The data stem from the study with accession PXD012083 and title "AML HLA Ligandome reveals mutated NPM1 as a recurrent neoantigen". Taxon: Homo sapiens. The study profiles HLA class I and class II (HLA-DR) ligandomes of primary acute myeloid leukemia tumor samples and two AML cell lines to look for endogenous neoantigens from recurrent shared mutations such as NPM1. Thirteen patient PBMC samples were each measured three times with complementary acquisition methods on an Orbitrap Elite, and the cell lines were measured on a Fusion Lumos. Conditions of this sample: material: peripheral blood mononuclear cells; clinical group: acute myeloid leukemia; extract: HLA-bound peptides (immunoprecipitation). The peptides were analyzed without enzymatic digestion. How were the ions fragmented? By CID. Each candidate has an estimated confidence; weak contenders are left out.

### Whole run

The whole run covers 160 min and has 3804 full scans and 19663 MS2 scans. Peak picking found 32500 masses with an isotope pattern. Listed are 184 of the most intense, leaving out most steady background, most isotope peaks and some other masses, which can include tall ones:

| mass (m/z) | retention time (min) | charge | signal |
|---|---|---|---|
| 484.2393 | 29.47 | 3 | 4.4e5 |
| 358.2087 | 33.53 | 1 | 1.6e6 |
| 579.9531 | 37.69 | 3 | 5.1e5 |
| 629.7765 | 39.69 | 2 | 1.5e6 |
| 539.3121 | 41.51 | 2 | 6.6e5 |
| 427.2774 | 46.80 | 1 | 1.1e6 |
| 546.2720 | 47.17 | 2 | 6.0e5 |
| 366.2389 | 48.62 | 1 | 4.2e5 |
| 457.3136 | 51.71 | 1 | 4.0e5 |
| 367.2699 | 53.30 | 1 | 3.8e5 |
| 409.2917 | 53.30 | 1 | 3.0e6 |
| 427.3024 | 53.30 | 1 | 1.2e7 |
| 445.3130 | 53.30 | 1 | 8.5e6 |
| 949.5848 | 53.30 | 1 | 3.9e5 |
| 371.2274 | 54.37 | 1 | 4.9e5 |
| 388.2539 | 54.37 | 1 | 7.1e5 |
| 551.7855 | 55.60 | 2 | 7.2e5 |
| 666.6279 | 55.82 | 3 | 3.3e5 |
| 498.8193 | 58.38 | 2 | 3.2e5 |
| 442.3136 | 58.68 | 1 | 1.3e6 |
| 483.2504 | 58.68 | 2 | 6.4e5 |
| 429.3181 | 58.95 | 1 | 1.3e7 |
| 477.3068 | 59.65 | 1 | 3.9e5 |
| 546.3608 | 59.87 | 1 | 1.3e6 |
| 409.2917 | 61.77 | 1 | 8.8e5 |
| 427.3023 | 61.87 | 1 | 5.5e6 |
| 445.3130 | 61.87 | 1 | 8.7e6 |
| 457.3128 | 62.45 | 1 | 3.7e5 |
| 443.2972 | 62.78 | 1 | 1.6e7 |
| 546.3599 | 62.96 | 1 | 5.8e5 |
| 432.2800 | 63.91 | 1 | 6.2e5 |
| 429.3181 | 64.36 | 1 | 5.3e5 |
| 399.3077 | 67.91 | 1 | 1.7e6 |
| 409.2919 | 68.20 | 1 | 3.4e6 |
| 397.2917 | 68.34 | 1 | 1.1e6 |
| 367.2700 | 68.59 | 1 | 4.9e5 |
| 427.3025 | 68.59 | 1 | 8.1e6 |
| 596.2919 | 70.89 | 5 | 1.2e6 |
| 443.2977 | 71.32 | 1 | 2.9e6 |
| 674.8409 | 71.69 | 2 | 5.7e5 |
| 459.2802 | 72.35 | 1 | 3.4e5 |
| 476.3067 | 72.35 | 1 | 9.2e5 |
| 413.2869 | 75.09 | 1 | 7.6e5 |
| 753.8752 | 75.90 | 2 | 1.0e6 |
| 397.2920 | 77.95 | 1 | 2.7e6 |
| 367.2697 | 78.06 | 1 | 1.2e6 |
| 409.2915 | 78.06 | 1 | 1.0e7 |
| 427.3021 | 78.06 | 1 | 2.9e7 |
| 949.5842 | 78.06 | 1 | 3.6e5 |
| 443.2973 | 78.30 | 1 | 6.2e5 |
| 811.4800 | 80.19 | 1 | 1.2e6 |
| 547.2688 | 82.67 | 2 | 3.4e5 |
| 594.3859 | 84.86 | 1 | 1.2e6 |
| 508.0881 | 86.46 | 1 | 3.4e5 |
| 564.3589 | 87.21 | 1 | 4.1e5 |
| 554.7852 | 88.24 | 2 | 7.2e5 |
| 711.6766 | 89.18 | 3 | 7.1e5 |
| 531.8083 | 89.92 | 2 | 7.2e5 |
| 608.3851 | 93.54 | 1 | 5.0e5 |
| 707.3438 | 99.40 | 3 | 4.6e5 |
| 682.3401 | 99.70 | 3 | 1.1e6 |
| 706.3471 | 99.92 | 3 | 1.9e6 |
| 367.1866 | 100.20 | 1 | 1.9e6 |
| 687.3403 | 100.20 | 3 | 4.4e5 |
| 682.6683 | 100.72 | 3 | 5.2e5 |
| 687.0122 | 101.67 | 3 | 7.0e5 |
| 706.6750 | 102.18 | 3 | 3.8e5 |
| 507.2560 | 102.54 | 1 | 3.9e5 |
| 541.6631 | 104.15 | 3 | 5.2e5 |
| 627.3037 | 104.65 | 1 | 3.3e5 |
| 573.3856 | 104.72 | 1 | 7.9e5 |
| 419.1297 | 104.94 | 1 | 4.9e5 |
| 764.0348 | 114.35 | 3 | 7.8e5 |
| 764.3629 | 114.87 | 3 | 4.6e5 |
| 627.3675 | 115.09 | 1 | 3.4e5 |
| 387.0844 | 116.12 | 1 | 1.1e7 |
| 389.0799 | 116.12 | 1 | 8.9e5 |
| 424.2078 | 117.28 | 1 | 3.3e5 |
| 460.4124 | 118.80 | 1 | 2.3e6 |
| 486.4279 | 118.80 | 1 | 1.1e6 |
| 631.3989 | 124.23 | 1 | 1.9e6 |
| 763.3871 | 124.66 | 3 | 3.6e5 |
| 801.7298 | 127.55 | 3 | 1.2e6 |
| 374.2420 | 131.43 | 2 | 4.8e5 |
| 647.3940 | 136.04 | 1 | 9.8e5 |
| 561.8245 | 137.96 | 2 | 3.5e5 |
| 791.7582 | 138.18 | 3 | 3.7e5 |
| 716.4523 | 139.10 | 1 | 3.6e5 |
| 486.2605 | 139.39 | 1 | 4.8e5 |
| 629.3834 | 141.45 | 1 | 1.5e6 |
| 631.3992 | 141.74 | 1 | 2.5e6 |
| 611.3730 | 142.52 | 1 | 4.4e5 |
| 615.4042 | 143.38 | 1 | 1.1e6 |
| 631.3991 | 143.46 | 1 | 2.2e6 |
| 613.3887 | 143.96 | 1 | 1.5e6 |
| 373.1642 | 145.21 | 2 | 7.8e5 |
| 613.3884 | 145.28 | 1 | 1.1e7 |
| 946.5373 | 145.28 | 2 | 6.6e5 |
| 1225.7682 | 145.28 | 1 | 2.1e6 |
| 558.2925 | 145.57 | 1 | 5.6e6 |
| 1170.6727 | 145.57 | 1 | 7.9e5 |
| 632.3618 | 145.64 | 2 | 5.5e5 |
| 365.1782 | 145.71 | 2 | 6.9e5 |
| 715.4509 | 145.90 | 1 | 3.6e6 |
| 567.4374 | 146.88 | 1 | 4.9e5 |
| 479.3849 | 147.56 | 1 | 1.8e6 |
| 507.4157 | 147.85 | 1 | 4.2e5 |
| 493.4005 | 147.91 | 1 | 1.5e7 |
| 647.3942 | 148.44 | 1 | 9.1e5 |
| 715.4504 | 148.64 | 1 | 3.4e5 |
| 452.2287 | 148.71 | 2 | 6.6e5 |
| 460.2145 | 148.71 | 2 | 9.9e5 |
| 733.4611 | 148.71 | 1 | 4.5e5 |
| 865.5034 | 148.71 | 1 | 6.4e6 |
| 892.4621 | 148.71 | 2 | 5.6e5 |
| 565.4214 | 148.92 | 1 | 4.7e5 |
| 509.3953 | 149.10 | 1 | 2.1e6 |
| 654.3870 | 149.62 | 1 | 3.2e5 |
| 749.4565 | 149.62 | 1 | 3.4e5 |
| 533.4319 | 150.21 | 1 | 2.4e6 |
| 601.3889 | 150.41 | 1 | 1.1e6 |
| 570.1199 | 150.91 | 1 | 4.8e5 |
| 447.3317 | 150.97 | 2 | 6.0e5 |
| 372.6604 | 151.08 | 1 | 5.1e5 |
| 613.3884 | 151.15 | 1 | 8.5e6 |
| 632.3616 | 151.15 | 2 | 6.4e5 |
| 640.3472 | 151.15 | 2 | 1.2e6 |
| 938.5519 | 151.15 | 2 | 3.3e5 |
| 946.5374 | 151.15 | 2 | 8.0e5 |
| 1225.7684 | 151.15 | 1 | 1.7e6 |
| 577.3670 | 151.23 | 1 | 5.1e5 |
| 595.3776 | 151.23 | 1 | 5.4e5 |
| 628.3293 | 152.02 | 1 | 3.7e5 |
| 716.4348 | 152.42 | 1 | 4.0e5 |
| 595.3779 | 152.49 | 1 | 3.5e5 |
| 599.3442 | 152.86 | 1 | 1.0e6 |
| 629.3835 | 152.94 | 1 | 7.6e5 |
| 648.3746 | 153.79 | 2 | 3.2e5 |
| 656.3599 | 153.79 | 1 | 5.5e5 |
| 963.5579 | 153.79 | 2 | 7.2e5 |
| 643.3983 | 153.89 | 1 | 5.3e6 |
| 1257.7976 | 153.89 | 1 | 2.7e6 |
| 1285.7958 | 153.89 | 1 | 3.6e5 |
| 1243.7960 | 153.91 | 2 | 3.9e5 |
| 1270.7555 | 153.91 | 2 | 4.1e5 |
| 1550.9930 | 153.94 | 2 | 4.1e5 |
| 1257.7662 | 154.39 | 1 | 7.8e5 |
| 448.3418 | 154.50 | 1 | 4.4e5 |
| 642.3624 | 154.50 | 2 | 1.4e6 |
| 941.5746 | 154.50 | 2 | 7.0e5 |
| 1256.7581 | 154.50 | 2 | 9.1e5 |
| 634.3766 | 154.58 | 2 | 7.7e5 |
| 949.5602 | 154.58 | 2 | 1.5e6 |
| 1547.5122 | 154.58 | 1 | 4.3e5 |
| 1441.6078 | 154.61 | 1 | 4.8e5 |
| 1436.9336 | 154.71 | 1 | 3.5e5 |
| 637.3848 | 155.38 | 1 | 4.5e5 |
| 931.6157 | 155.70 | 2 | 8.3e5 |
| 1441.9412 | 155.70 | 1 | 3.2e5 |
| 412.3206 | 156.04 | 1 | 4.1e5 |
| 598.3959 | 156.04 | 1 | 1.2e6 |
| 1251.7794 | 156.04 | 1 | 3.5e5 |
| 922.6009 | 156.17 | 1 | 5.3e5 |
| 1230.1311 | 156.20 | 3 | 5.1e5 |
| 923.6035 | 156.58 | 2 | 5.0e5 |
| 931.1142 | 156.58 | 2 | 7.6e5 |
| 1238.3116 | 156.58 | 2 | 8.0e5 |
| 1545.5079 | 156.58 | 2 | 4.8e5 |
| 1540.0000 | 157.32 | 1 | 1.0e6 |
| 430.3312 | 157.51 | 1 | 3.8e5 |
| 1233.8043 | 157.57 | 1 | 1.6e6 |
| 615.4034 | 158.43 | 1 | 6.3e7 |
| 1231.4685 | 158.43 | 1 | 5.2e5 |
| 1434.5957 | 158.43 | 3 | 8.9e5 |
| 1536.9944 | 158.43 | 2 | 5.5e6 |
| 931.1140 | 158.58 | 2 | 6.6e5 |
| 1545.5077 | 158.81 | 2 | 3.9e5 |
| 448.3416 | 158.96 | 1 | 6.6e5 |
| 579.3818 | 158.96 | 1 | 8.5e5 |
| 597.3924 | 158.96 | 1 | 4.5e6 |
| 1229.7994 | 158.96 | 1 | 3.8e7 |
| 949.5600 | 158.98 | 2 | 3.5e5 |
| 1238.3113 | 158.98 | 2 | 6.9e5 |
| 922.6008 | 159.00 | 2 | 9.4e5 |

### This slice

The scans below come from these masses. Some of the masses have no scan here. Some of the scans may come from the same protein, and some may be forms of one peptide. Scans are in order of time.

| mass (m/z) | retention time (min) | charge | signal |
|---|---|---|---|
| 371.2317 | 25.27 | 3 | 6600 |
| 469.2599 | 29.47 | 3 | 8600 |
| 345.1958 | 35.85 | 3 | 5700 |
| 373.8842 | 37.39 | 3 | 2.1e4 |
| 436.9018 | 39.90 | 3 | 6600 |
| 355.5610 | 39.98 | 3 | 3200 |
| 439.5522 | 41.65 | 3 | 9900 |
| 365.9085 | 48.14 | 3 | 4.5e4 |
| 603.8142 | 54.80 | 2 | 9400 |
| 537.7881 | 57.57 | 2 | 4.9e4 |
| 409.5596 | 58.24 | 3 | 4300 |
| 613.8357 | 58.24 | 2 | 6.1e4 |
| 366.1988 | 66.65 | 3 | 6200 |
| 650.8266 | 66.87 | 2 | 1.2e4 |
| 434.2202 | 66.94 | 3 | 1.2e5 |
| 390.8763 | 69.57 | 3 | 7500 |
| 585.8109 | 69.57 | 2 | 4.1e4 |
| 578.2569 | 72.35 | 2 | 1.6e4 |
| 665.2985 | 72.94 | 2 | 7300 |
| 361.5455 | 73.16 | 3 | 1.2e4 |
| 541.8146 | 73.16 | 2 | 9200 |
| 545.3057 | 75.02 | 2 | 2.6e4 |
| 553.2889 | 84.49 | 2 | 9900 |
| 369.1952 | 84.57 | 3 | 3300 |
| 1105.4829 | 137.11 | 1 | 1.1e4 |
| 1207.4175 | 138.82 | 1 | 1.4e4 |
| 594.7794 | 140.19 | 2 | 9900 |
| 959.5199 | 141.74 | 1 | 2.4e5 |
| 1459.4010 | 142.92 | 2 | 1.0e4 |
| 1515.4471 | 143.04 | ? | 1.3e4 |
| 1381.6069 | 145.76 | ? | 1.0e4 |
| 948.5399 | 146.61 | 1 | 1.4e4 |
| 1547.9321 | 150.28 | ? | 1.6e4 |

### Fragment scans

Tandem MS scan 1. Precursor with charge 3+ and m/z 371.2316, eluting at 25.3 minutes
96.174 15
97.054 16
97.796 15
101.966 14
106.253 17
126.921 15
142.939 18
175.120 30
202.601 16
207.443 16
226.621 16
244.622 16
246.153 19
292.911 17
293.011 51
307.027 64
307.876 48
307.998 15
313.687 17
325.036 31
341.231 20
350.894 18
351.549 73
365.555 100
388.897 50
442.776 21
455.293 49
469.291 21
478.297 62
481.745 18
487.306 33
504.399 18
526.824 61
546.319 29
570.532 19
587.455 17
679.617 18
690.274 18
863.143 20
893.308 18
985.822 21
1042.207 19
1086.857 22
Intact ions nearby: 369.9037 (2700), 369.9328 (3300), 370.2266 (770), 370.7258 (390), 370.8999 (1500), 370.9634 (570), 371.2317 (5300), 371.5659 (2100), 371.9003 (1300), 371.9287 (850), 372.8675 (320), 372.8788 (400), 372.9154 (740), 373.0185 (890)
Top hit: RALQRLQAR (0.99)
From: Sorting nexin-20 (SNX20, Q7Z614)
Labelled peaks: 175.120 y1, 246.153 y2, 487.306 y4, 442.776 y7++, 478.297 y8++, 341.231 b3, 469.291 b4, 313.687 y5-NH3++, 365.555 precursor-NH3+++

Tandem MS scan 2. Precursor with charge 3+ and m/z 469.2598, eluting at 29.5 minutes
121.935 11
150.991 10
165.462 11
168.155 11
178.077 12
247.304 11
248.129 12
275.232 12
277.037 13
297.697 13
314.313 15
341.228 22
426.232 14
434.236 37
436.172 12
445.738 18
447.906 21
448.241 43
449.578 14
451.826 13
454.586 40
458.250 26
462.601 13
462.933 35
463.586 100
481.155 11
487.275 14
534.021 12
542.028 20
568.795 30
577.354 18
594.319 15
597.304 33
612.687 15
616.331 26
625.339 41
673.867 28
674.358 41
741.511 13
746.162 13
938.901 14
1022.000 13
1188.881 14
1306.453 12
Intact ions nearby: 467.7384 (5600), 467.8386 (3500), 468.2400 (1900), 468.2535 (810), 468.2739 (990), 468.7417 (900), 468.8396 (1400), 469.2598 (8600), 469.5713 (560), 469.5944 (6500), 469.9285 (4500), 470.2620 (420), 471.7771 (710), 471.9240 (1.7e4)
Top hit: RLAPRSQYTTGR (0.99)
From: DNA replication licensing factor MCM7 (MCM7, P33993)
Labelled peaks: 434.236 y4, 597.304 y5, 568.795 y10++, 625.339 y11++, 341.228 b3, 297.697 b5++, 616.331 b11++, 577.354 b5-NH3, 463.586 precursor-NH3+++

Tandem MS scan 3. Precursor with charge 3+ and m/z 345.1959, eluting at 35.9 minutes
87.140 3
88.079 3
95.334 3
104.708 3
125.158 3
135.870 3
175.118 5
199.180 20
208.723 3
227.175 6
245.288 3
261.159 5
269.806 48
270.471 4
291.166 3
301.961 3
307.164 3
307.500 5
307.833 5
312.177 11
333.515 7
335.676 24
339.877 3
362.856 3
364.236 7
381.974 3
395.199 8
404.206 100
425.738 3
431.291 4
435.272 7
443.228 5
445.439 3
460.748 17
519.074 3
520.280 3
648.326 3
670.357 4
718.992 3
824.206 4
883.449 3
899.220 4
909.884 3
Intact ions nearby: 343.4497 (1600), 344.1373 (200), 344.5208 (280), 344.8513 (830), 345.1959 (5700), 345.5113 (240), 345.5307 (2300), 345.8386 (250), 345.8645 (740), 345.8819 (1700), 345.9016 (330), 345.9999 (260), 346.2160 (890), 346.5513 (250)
Top hit: ILHGGMIHR (0.99)
From: 55 kDa erythrocyte membrane protein (MPP1, Q00013)
Labelled peaks: 175.118 y1, 312.177 y2, 307.164 y5++, 335.676 y6++, 404.206 y7++, 269.806 y7+++, 460.748 y8++, 307.500 y8+++, 227.175 b2, 364.236 b3, 199.180 a2, 307.833 y8+++ M+1

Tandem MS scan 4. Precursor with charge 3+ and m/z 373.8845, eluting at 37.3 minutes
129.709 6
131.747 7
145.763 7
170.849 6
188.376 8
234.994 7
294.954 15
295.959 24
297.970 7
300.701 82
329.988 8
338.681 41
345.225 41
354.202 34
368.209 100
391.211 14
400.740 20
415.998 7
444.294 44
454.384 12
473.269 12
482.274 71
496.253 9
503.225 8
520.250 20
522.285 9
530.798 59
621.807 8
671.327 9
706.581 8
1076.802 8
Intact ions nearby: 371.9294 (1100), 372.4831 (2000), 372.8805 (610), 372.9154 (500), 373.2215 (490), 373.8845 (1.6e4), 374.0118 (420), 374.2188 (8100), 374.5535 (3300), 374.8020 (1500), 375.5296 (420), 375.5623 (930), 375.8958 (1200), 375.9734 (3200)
Top hit: RYAERVLGR (0.99)
From: Nuclear prelamin A recognition factor (NARF, Q9UHQ1)
Labelled peaks: 345.225 y3, 444.294 y4, 300.701 y5++, 400.740 y7++, 482.274 y8++, 391.211 b3, 520.250 b4, 338.681 b5++, 473.269 b8++, 503.225 b4-NH3, 368.209 precursor-NH3+++

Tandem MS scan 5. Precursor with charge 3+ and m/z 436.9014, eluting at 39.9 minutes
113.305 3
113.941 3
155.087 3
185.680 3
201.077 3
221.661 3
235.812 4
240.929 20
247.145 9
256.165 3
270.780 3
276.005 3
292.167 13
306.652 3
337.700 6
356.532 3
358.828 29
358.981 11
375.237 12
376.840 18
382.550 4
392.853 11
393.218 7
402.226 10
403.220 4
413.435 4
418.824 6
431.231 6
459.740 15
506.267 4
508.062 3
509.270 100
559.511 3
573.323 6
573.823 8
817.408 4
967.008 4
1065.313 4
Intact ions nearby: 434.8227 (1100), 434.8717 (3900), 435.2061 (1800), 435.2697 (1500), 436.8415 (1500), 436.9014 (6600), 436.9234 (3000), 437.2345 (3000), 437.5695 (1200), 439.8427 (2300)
Top hit: YKVDENGKISR (0.99)
From: Ubiquitin-ribosomal protein eS31 fusion protein (RPS27A, P62979)
Labelled peaks: 375.237 y3, 337.700 y6++, 402.226 y7++, 459.740 y8++, 509.270 y9++, 573.323 y10++, 382.550 y10+++, 292.167 b2, 506.267 b4, 393.218 y7-H2O++, 431.231 precursor-NH3+++, 573.823 y10++ M+1

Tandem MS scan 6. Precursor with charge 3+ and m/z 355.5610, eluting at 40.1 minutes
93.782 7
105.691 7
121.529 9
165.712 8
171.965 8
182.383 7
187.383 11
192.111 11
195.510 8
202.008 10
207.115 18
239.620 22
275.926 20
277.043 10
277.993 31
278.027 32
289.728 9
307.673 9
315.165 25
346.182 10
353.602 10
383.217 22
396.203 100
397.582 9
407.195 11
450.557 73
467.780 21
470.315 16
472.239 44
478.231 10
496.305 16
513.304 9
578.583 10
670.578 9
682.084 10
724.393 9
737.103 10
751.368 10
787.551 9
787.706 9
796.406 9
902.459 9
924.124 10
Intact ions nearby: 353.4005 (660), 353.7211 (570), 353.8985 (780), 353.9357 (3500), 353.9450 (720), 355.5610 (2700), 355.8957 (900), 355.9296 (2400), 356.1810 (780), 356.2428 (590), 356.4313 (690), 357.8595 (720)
Top hit: RTVLVIAHR (0.35)
From: Antigen peptide transporter 2 (TAP2, Q03519) (or a close relative), if the peptide is right
Labelled peaks: 383.217 y3, 192.111 y3++, 496.305 y4, 470.315 b4

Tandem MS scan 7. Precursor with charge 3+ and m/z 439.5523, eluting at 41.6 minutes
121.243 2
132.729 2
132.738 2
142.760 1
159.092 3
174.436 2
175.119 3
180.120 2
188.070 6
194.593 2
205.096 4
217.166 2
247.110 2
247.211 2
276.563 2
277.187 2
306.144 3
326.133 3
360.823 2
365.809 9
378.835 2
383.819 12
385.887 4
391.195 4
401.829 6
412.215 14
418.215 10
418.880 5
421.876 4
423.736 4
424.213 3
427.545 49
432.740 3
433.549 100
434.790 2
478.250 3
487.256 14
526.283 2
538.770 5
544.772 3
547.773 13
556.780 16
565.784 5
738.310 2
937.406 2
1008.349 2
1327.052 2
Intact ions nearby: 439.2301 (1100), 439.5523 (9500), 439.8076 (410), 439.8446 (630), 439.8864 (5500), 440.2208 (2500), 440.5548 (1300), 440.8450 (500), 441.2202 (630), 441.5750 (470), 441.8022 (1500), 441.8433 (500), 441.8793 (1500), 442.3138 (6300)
Top hit: EVDKRVHM(+15.99)TW (0.99)
From: 26S proteasome non-ATPase regulatory subunit 13 (PSMD13, Q9UNM6)
Labelled peaks: 205.096 y1, 306.144 y2, 487.256 y7++, 544.772 y8++, 432.740 b7++, 556.780 b9++, 478.250 y7-H2O++, 326.133 b3-H2O, 423.736 b7-H2O++, 547.773 b9-H2O++, 433.549 precursor-H2O+++, 159.092 imm. W

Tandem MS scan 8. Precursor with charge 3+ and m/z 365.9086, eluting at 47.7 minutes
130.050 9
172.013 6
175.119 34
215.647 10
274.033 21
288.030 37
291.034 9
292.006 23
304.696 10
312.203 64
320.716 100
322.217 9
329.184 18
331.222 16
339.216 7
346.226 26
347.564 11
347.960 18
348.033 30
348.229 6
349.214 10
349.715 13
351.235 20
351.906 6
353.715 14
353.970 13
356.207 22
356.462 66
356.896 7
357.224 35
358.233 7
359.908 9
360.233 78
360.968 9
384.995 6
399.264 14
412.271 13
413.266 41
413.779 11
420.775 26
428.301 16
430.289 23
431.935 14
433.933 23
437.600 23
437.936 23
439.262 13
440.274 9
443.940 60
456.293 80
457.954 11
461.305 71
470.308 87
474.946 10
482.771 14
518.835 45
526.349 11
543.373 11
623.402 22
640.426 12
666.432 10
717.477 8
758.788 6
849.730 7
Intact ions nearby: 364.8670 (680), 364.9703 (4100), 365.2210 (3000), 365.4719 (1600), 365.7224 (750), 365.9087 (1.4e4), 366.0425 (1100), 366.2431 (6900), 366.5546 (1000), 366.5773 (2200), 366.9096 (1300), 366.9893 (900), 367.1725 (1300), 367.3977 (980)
Top hit: RVTVPLVRR (0.99)
From: RNA-binding protein Raly (RALY, Q9UKM9)
Labelled peaks: 175.119 y1, 331.222 y2, 430.289 y3, 215.647 y3++, 543.373 y4, 640.426 y5, 320.716 y5++, 420.775 y7++, 470.308 y8++, 357.224 b3, 456.293 b4, 666.432 b6, 461.305 b8++, 413.266 y3-NH3, 526.349 y4-NH3, 623.402 y5-NH3, 312.203 y5-NH3++, 339.216 b3-H2O, 439.262 b4-NH3, 428.301 a4, 359.908 precursor-H2O+++, 360.233 precursor-NH3+++

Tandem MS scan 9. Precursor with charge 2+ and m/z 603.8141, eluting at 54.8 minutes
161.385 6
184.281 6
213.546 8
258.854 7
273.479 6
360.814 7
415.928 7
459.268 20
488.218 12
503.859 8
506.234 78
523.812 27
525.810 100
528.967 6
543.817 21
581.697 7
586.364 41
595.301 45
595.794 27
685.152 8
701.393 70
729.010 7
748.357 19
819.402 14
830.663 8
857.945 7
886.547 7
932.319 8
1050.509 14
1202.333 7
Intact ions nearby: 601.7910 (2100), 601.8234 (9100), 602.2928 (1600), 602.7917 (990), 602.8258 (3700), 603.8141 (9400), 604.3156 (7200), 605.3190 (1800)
Top hit: RYADLEAVNR (0.90)
From: Rho-related BTB domain-containing protein 1 (RHOBTB1, O94844) (or a close relative)
Labelled peaks: 459.268 y4, 701.393 y6, 1050.509 y9, 506.234 b4, 748.357 b6, 819.402 b7, 488.218 b4-H2O, 595.301 precursor-NH3++

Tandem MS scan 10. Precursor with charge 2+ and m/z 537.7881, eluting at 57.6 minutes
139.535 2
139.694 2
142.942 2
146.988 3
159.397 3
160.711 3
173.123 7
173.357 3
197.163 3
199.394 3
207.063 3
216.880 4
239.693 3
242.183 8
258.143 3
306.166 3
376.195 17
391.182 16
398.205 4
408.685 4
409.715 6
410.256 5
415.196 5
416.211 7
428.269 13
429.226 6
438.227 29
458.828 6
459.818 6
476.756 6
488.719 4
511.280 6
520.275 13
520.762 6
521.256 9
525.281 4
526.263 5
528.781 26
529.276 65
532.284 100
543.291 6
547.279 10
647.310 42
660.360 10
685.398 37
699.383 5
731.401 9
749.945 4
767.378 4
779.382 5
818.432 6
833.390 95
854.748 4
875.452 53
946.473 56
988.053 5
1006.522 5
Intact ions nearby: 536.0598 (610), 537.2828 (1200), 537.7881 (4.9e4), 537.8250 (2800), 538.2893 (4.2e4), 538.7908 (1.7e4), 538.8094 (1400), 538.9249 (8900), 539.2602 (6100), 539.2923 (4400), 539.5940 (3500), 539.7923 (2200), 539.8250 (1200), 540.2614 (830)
Top hit: KLWDGVSNR (0.99)
From: Cleavage stimulation factor subunit 1 (CSTF1, Q05048)
Labelled peaks: 376.195 y3, 532.284 y5, 647.310 y6, 833.390 y7, 946.473 y8, 242.183 b2, 428.269 b3, 543.291 b4, 699.383 b6, 408.685 y7-NH3++, 410.256 b3-H2O, 525.281 b4-H2O, 526.263 b4-NH3, 528.781 precursor-H2O++, 529.276 precursor-NH3++, 415.196 int(LWD)

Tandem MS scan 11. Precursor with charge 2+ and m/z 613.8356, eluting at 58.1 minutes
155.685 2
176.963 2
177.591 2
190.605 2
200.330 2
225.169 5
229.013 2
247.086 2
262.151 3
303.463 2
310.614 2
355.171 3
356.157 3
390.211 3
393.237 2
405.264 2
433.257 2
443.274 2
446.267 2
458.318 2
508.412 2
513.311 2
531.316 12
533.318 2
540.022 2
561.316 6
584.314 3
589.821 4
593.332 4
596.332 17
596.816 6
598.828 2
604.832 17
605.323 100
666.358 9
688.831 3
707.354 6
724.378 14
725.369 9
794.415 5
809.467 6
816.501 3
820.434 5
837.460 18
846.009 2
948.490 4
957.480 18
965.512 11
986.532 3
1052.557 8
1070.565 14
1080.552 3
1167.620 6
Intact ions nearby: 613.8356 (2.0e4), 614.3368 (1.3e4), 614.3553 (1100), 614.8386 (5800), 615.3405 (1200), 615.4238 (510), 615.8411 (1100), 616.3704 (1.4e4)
Top hit: RIYQYIQSR (0.99)
From: Dual specificity tyrosine-phosphorylation-regulated kinase 1A (DYRK1A, Q13627) (or a close relative)
Labelled peaks: 262.151 y2, 390.211 y3, 666.358 y5, 794.415 y6, 957.480 y7, 1070.565 y8, 433.257 b3, 561.316 b4, 724.378 b5, 837.460 b6, 965.512 b7, 1052.557 b8, 707.354 b5-NH3, 820.434 b6-NH3, 948.490 b7-NH3, 405.264 a3, 533.318 a4, 809.467 a6, 604.832 precursor-H2O++, 605.323 precursor-NH3++

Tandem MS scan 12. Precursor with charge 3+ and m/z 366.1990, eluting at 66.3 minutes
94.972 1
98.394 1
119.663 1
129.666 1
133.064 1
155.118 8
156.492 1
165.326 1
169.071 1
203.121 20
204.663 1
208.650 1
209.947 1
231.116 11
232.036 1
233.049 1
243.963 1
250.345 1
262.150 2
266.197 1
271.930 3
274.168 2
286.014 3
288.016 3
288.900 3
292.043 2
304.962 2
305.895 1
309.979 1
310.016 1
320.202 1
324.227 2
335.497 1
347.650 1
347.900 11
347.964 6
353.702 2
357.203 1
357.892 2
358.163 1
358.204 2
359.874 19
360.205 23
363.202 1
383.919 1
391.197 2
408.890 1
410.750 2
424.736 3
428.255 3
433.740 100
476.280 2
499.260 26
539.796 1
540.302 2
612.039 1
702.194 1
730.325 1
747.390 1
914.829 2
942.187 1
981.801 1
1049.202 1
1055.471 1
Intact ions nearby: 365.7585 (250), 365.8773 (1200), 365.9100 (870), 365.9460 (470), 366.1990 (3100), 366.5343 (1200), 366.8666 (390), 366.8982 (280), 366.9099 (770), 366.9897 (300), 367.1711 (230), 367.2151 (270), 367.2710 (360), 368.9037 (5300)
Top hit: VMFDKITSR (0.99)
From: Ribonucleoside-diphosphate reductase large subunit (RRM1, P23921)
Labelled peaks: 262.150 y2, 363.202 y3, 476.280 y4, 360.205 y6++, 433.740 y7++, 499.260 y8++, 231.116 b2, 424.736 y7-H2O++, 203.121 a2, 391.197 int(FDK)

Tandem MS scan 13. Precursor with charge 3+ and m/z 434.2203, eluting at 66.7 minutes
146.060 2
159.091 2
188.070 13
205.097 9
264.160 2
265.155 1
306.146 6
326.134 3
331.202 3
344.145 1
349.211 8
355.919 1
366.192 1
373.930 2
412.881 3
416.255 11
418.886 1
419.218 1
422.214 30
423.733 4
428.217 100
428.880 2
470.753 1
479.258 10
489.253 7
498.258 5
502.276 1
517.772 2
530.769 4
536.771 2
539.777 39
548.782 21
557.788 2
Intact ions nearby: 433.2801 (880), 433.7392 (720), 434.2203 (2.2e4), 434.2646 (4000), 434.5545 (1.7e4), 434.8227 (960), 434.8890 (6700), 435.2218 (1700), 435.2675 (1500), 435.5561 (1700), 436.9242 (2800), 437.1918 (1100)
Relative to scan 7, the neutral mass is about 16.00 Da lighter. The peaks in common include that scan's y1 and y2. Moved by the same mass, divided by the ion's charge: scan 7's b9++ to 548.782, y7++ to 479.258, y8++ to 536.771.
Top hit: EVDKRVHMTW (0.90)
From: 26S proteasome non-ATPase regulatory subunit 13 (PSMD13, Q9UNM6)
Labelled peaks: 205.097 y1, 306.146 y2, 479.258 y7++, 536.771 y8++, 344.145 b3, 498.258 b8++, 548.782 b9++, 326.134 b3-H2O, 423.733 b7-H2O++, 489.253 b8-H2O++, 539.777 b9-H2O++, 428.217 precursor-H2O+++, 159.091 imm. W

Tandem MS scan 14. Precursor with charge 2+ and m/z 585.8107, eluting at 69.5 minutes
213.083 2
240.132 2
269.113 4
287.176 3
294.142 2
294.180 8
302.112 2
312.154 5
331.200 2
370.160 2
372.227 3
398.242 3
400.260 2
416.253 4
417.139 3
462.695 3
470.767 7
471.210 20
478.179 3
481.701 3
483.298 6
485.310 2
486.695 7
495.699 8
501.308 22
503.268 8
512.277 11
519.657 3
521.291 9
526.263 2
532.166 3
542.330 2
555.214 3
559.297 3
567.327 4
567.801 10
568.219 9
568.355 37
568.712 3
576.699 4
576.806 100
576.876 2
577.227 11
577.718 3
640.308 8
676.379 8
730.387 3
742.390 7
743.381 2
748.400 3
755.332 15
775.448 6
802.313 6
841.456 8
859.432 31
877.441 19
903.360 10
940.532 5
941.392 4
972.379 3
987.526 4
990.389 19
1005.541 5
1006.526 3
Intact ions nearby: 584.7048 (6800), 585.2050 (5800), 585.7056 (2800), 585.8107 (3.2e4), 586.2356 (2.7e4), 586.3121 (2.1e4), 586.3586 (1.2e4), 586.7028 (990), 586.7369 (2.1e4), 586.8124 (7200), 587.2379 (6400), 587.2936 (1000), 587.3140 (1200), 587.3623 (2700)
Top hit: ETVVRYEKF (0.99)
From: Exportin-T (XPOT, O43592)
Labelled peaks: 294.180 y2, 742.390 y5, 841.456 y6, 940.532 y7, 470.767 y7++, 521.291 y8++, 748.400 b6, 877.441 b7, 1005.541 b8, 503.268 b8++, 312.154 b3-H2O, 567.327 b5-H2O, 730.387 b6-H2O, 859.432 b7-H2O, 987.526 b8-H2O, 576.806 precursor-H2O++
Likely interfering peptide: DDWDNRTSY, 2+, precursor 586.24. Ions: 269.113 y2, 370.160 y3, 417.139 b3, 526.263 y4, 532.166 b4, 640.308 y5, 755.332 y6, 802.313 b6, 903.360 b7, 990.389 b8

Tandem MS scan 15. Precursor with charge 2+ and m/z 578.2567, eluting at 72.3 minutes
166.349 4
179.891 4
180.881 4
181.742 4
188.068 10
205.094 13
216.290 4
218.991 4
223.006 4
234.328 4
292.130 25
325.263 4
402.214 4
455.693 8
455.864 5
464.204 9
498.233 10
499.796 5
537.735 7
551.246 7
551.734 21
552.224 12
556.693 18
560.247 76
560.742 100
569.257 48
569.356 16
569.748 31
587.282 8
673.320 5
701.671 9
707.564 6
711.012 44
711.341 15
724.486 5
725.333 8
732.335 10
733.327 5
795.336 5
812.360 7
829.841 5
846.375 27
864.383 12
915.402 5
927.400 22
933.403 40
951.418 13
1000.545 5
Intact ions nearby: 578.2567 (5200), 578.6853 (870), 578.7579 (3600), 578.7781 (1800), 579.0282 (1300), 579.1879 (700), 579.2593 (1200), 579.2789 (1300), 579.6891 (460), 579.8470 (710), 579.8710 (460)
Top hit: EVDSRYNSW (0.99)
From: UDP-glucose:glycoprotein glucosyltransferase 1 (UGGT1, Q9NYU2)
Labelled peaks: 205.094 y1, 292.130 y2, 725.333 y5, 812.360 y6, 927.400 y7, 464.204 y7++, 587.282 b5, 864.383 b7, 951.418 b8, 795.336 y6-NH3, 455.693 y7-NH3++, 732.335 b6-H2O, 733.327 b6-NH3, 846.375 b7-H2O, 933.403 b8-H2O, 569.257 precursor-H2O++, 569.748 precursor-NH3++

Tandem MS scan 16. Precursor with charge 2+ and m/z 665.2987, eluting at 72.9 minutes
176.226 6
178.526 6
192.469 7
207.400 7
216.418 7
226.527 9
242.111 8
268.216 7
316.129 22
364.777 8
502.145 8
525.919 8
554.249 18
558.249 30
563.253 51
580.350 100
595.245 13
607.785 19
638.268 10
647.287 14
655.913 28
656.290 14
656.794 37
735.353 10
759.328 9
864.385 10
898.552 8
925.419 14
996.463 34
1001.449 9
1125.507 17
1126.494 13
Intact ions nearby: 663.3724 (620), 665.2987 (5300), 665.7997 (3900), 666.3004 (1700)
Top hit: DVNHEKAMAEW (0.99)
From: Splicing regulator SDE2 (SDE2, Q6IQ49)
Labelled peaks: 735.353 y6, 864.385 y7, 1001.449 y8, 558.249 y9++, 607.785 y10++, 595.245 b5, 925.419 b8, 996.463 b9, 1125.507 b10, 563.253 b10++, 316.129 y2-H2O, 554.249 b10-H2O++, 656.290 precursor-H2O++, 656.794 precursor-NH3++

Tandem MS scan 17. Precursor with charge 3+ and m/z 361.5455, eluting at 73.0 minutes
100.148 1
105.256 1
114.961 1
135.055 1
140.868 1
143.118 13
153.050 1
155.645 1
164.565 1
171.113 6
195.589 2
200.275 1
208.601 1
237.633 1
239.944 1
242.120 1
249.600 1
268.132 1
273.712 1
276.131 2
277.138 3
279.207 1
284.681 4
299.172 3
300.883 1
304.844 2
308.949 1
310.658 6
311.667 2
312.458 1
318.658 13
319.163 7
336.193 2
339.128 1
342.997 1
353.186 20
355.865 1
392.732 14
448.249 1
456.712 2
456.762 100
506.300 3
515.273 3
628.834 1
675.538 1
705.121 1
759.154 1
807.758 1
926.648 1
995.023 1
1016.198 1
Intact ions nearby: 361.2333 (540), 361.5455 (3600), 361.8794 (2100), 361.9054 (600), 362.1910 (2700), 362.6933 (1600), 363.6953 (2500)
Top hit: AVQLRWGPR (0.99)
From: Integrin alpha-5 (ITGA5, P08648)
Labelled peaks: 515.273 y4, 336.193 y5++, 392.732 y6++, 456.762 y7++, 304.844 y7+++, 506.300 y8++, 171.113 b2, 299.172 b3, 284.681 b5++, 448.249 y7-NH3++, 143.118 a2

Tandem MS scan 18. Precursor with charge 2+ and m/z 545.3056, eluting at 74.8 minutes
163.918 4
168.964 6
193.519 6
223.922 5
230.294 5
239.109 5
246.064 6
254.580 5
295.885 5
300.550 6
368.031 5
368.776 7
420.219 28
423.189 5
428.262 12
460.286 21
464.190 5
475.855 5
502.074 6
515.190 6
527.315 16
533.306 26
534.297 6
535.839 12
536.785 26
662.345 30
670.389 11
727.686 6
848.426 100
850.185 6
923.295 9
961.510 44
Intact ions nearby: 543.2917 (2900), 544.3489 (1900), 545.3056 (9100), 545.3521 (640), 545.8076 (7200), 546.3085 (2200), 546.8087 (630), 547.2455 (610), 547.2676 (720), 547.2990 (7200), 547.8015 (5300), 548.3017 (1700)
Top hit: KLWEISTGR (0.99)
From: Cleavage stimulation factor subunit 1 (CSTF1, Q05048)
Labelled peaks: 420.219 y4, 533.306 y5, 662.345 y6, 848.426 y7, 961.510 y8, 428.262 b3, 670.389 b5, 536.785 precursor-NH3++

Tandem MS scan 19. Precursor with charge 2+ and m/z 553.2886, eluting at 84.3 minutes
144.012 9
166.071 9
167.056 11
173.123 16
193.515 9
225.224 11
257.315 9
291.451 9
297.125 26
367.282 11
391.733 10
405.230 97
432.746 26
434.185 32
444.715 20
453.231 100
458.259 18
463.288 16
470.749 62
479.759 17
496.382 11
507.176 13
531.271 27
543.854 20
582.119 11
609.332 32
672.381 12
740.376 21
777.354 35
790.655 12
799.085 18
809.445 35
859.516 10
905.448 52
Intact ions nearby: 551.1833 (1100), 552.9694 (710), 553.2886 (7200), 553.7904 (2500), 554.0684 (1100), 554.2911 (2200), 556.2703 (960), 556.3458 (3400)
Top hit: TVKETIHMF (0.99)
From: WD and tetratricopeptide repeats protein 1 (WDTC1, Q8N5D0)
Labelled peaks: 297.125 y2, 434.185 y3, 777.354 y6, 905.448 y7, 453.231 y7++, 458.259 b4, 672.381 b6, 809.445 b7, 405.230 b7++, 470.749 b8++, 444.715 y7-NH3++

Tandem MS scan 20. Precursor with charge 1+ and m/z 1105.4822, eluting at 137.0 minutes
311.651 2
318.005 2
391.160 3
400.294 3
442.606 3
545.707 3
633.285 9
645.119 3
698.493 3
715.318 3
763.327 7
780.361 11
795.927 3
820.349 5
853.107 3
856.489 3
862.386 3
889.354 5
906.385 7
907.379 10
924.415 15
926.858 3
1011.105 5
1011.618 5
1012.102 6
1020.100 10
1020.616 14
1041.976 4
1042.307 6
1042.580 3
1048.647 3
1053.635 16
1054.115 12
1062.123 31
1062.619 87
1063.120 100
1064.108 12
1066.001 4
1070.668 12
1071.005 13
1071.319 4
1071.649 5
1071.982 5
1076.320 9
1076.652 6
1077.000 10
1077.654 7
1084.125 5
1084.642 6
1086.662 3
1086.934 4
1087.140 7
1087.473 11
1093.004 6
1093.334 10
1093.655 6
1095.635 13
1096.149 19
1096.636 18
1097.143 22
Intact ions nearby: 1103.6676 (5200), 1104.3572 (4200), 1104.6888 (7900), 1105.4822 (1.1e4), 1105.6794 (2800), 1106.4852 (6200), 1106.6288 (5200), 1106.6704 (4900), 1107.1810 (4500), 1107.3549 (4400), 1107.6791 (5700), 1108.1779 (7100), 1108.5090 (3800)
Top hit: NEFLEFGSY (0.90)
From: 55 kDa erythrocyte membrane protein (MPP1, Q00013)
Labelled peaks: 715.318 y6, 862.386 y7, 391.160 b3, 633.285 b5, 780.361 b6, 924.415 b8, 763.327 b6-NH3, 820.349 b7-NH3, 906.385 b8-H2O, 907.379 b8-NH3, 1087.473 precursor-H2O

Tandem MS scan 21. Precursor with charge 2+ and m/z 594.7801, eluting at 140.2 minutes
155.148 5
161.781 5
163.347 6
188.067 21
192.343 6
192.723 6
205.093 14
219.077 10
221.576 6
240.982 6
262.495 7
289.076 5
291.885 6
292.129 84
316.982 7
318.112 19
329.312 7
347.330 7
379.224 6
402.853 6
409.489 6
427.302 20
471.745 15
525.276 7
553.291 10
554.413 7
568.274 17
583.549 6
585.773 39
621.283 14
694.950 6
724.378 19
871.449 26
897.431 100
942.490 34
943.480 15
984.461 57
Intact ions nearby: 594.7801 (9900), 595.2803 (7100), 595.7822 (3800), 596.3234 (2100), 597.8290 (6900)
Top hit: DMAFRYLSW (0.99)
From: Putative lipid scramblase CLPTM1 (CLPTM1, O96005)
Labelled peaks: 292.129 y2, 568.274 y4, 724.378 y5, 871.449 y6, 942.490 y7, 471.745 y7++, 318.112 b3, 621.283 b5, 897.431 b7, 984.461 b8, 219.077 a2, 585.773 precursor-H2O++

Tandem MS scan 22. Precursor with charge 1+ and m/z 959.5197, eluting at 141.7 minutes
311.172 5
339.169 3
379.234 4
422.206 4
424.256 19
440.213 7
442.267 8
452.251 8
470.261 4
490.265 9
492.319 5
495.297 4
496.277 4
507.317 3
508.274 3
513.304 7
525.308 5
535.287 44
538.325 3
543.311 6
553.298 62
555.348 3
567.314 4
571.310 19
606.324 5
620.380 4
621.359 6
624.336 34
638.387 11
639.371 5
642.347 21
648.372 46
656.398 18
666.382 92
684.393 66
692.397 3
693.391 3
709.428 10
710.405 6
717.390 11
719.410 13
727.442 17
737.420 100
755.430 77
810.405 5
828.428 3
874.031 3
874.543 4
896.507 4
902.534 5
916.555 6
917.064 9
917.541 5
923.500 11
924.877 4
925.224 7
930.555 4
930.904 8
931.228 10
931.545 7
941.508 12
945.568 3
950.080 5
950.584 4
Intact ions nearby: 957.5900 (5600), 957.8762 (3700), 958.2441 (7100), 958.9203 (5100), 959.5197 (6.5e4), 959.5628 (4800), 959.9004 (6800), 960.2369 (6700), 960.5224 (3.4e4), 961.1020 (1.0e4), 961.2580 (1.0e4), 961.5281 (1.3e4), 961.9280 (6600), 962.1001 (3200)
Top hit: EIGGITIAW (0.99)
From: Signal transducer and activator of transcription 5A (STAT5A, P42229) (or a close relative)
Labelled peaks: 490.265 y4, 717.390 y7, 470.261 b5, 571.310 b6, 684.393 b7, 755.430 b8, 339.169 b4-H2O, 452.251 b5-H2O, 553.298 b6-H2O, 666.382 b7-H2O, 737.420 b8-H2O, 442.267 a5, 543.311 a6, 656.398 a7, 941.508 precursor-H2O

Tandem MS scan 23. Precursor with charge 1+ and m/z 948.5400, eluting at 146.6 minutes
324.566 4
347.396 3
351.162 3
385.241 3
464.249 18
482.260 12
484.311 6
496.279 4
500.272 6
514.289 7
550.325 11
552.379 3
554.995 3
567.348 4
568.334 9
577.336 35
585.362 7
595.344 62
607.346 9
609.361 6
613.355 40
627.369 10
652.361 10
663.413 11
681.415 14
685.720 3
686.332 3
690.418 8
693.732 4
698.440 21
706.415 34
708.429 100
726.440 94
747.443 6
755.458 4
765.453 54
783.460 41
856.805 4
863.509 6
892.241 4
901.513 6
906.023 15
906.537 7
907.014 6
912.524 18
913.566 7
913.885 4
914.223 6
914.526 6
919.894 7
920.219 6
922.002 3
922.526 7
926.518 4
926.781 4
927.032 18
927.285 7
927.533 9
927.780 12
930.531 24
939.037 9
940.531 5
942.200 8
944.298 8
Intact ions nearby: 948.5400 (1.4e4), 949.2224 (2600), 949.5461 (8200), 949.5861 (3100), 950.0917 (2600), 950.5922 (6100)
Top hit: EIVGTLLGF (0.99)
From: U6 snRNA-associated Sm-like protein LSm5 (LSM5, Q9Y4Y9)
Labelled peaks: 550.325 y5, 607.346 y6, 706.415 y7, 500.272 b5, 613.355 b6, 726.440 b7, 783.460 b8, 482.260 b5-H2O, 595.344 b6-H2O, 708.429 b7-H2O, 765.453 b8-H2O, 585.362 a6, 930.531 precursor-H2O

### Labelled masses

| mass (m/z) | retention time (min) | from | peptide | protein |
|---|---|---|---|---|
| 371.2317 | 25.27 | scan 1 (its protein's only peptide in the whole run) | RALQRLQAR | SNX20 (rests on one peptide) |
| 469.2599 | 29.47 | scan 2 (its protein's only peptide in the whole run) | RLAPRSQYTTGR | MCM7 (rests on one peptide) |
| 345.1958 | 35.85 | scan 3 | ILHGGMIHR | MPP1 |
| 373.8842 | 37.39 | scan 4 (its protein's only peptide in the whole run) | RYAERVLGR | NARF (rests on one peptide) |
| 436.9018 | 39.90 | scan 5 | YKVDENGKISR | RPS27A |
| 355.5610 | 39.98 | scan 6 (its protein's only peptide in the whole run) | RTVLVIAHR (only a guess) | TAP2 (or a close relative), if the peptide is right (rests on one peptide) |
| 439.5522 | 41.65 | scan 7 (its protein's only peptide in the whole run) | EVDKRVHM(+15.99)TW | PSMD13 (rests on one peptide) |
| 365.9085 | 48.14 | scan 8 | RVTVPLVRR | RALY |
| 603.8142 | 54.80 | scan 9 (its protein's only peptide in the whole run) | RYADLEAVNR | RHOBTB1 (or a close relative) (rests on one peptide) |
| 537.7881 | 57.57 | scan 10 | KLWDGVSNR | CSTF1 |
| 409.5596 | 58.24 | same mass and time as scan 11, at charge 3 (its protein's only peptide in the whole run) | RIYQYIQSR | DYRK1A (or a close relative) (rests on one peptide) |
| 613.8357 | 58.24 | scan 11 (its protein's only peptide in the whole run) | RIYQYIQSR | DYRK1A (or a close relative) (rests on one peptide) |
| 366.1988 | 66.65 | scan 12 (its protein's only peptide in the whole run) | VMFDKITSR | RRM1 (rests on one peptide) |
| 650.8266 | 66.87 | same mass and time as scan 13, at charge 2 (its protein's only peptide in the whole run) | EVDKRVHMTW | PSMD13 (rests on one peptide) |
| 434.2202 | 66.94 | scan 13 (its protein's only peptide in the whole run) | EVDKRVHMTW | PSMD13 (rests on one peptide) |
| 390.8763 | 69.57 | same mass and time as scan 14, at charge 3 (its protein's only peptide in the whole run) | ETVVRYEKF | XPOT (rests on one peptide) |
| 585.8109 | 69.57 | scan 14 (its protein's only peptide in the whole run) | ETVVRYEKF | XPOT (rests on one peptide) |
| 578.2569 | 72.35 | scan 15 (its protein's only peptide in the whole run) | EVDSRYNSW | UGGT1 (rests on one peptide) |
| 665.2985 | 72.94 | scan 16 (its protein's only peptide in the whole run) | DVNHEKAMAEW | SDE2 (rests on one peptide) |
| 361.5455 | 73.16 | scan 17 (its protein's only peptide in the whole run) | AVQLRWGPR | ITGA5 (rests on one peptide) |
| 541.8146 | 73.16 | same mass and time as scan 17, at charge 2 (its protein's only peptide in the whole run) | AVQLRWGPR | ITGA5 (rests on one peptide) |
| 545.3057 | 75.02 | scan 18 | KLWEISTGR | CSTF1 |
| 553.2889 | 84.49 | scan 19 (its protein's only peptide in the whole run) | TVKETIHMF | WDTC1 (rests on one peptide) |
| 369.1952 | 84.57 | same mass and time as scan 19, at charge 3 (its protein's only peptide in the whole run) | TVKETIHMF | WDTC1 (rests on one peptide) |
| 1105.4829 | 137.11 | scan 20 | NEFLEFGSY | MPP1 |
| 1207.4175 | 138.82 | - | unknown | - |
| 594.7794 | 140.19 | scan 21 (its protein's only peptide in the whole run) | DMAFRYLSW | CLPTM1 (rests on one peptide) |
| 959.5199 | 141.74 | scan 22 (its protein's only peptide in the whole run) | EIGGITIAW | STAT5A (or a close relative) (rests on one peptide) |
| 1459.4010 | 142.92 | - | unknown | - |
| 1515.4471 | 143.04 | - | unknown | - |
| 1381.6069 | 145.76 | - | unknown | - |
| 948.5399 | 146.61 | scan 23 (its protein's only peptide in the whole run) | EIVGTLLGF | LSM5 (rests on one peptide) |
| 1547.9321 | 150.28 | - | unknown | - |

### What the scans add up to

- Scans 3 and 20: 2 peptides of 55 kDa erythrocyte membrane protein (MPP1, Q00013). These scans cover residues 99-107 and 346-354 of its 466 residues.
- Scans 10 and 18: 2 peptides of Cleavage stimulation factor subunit 1 (CSTF1, Q05048). These scans cover residues 287-295 and 331-339 of its 431 residues.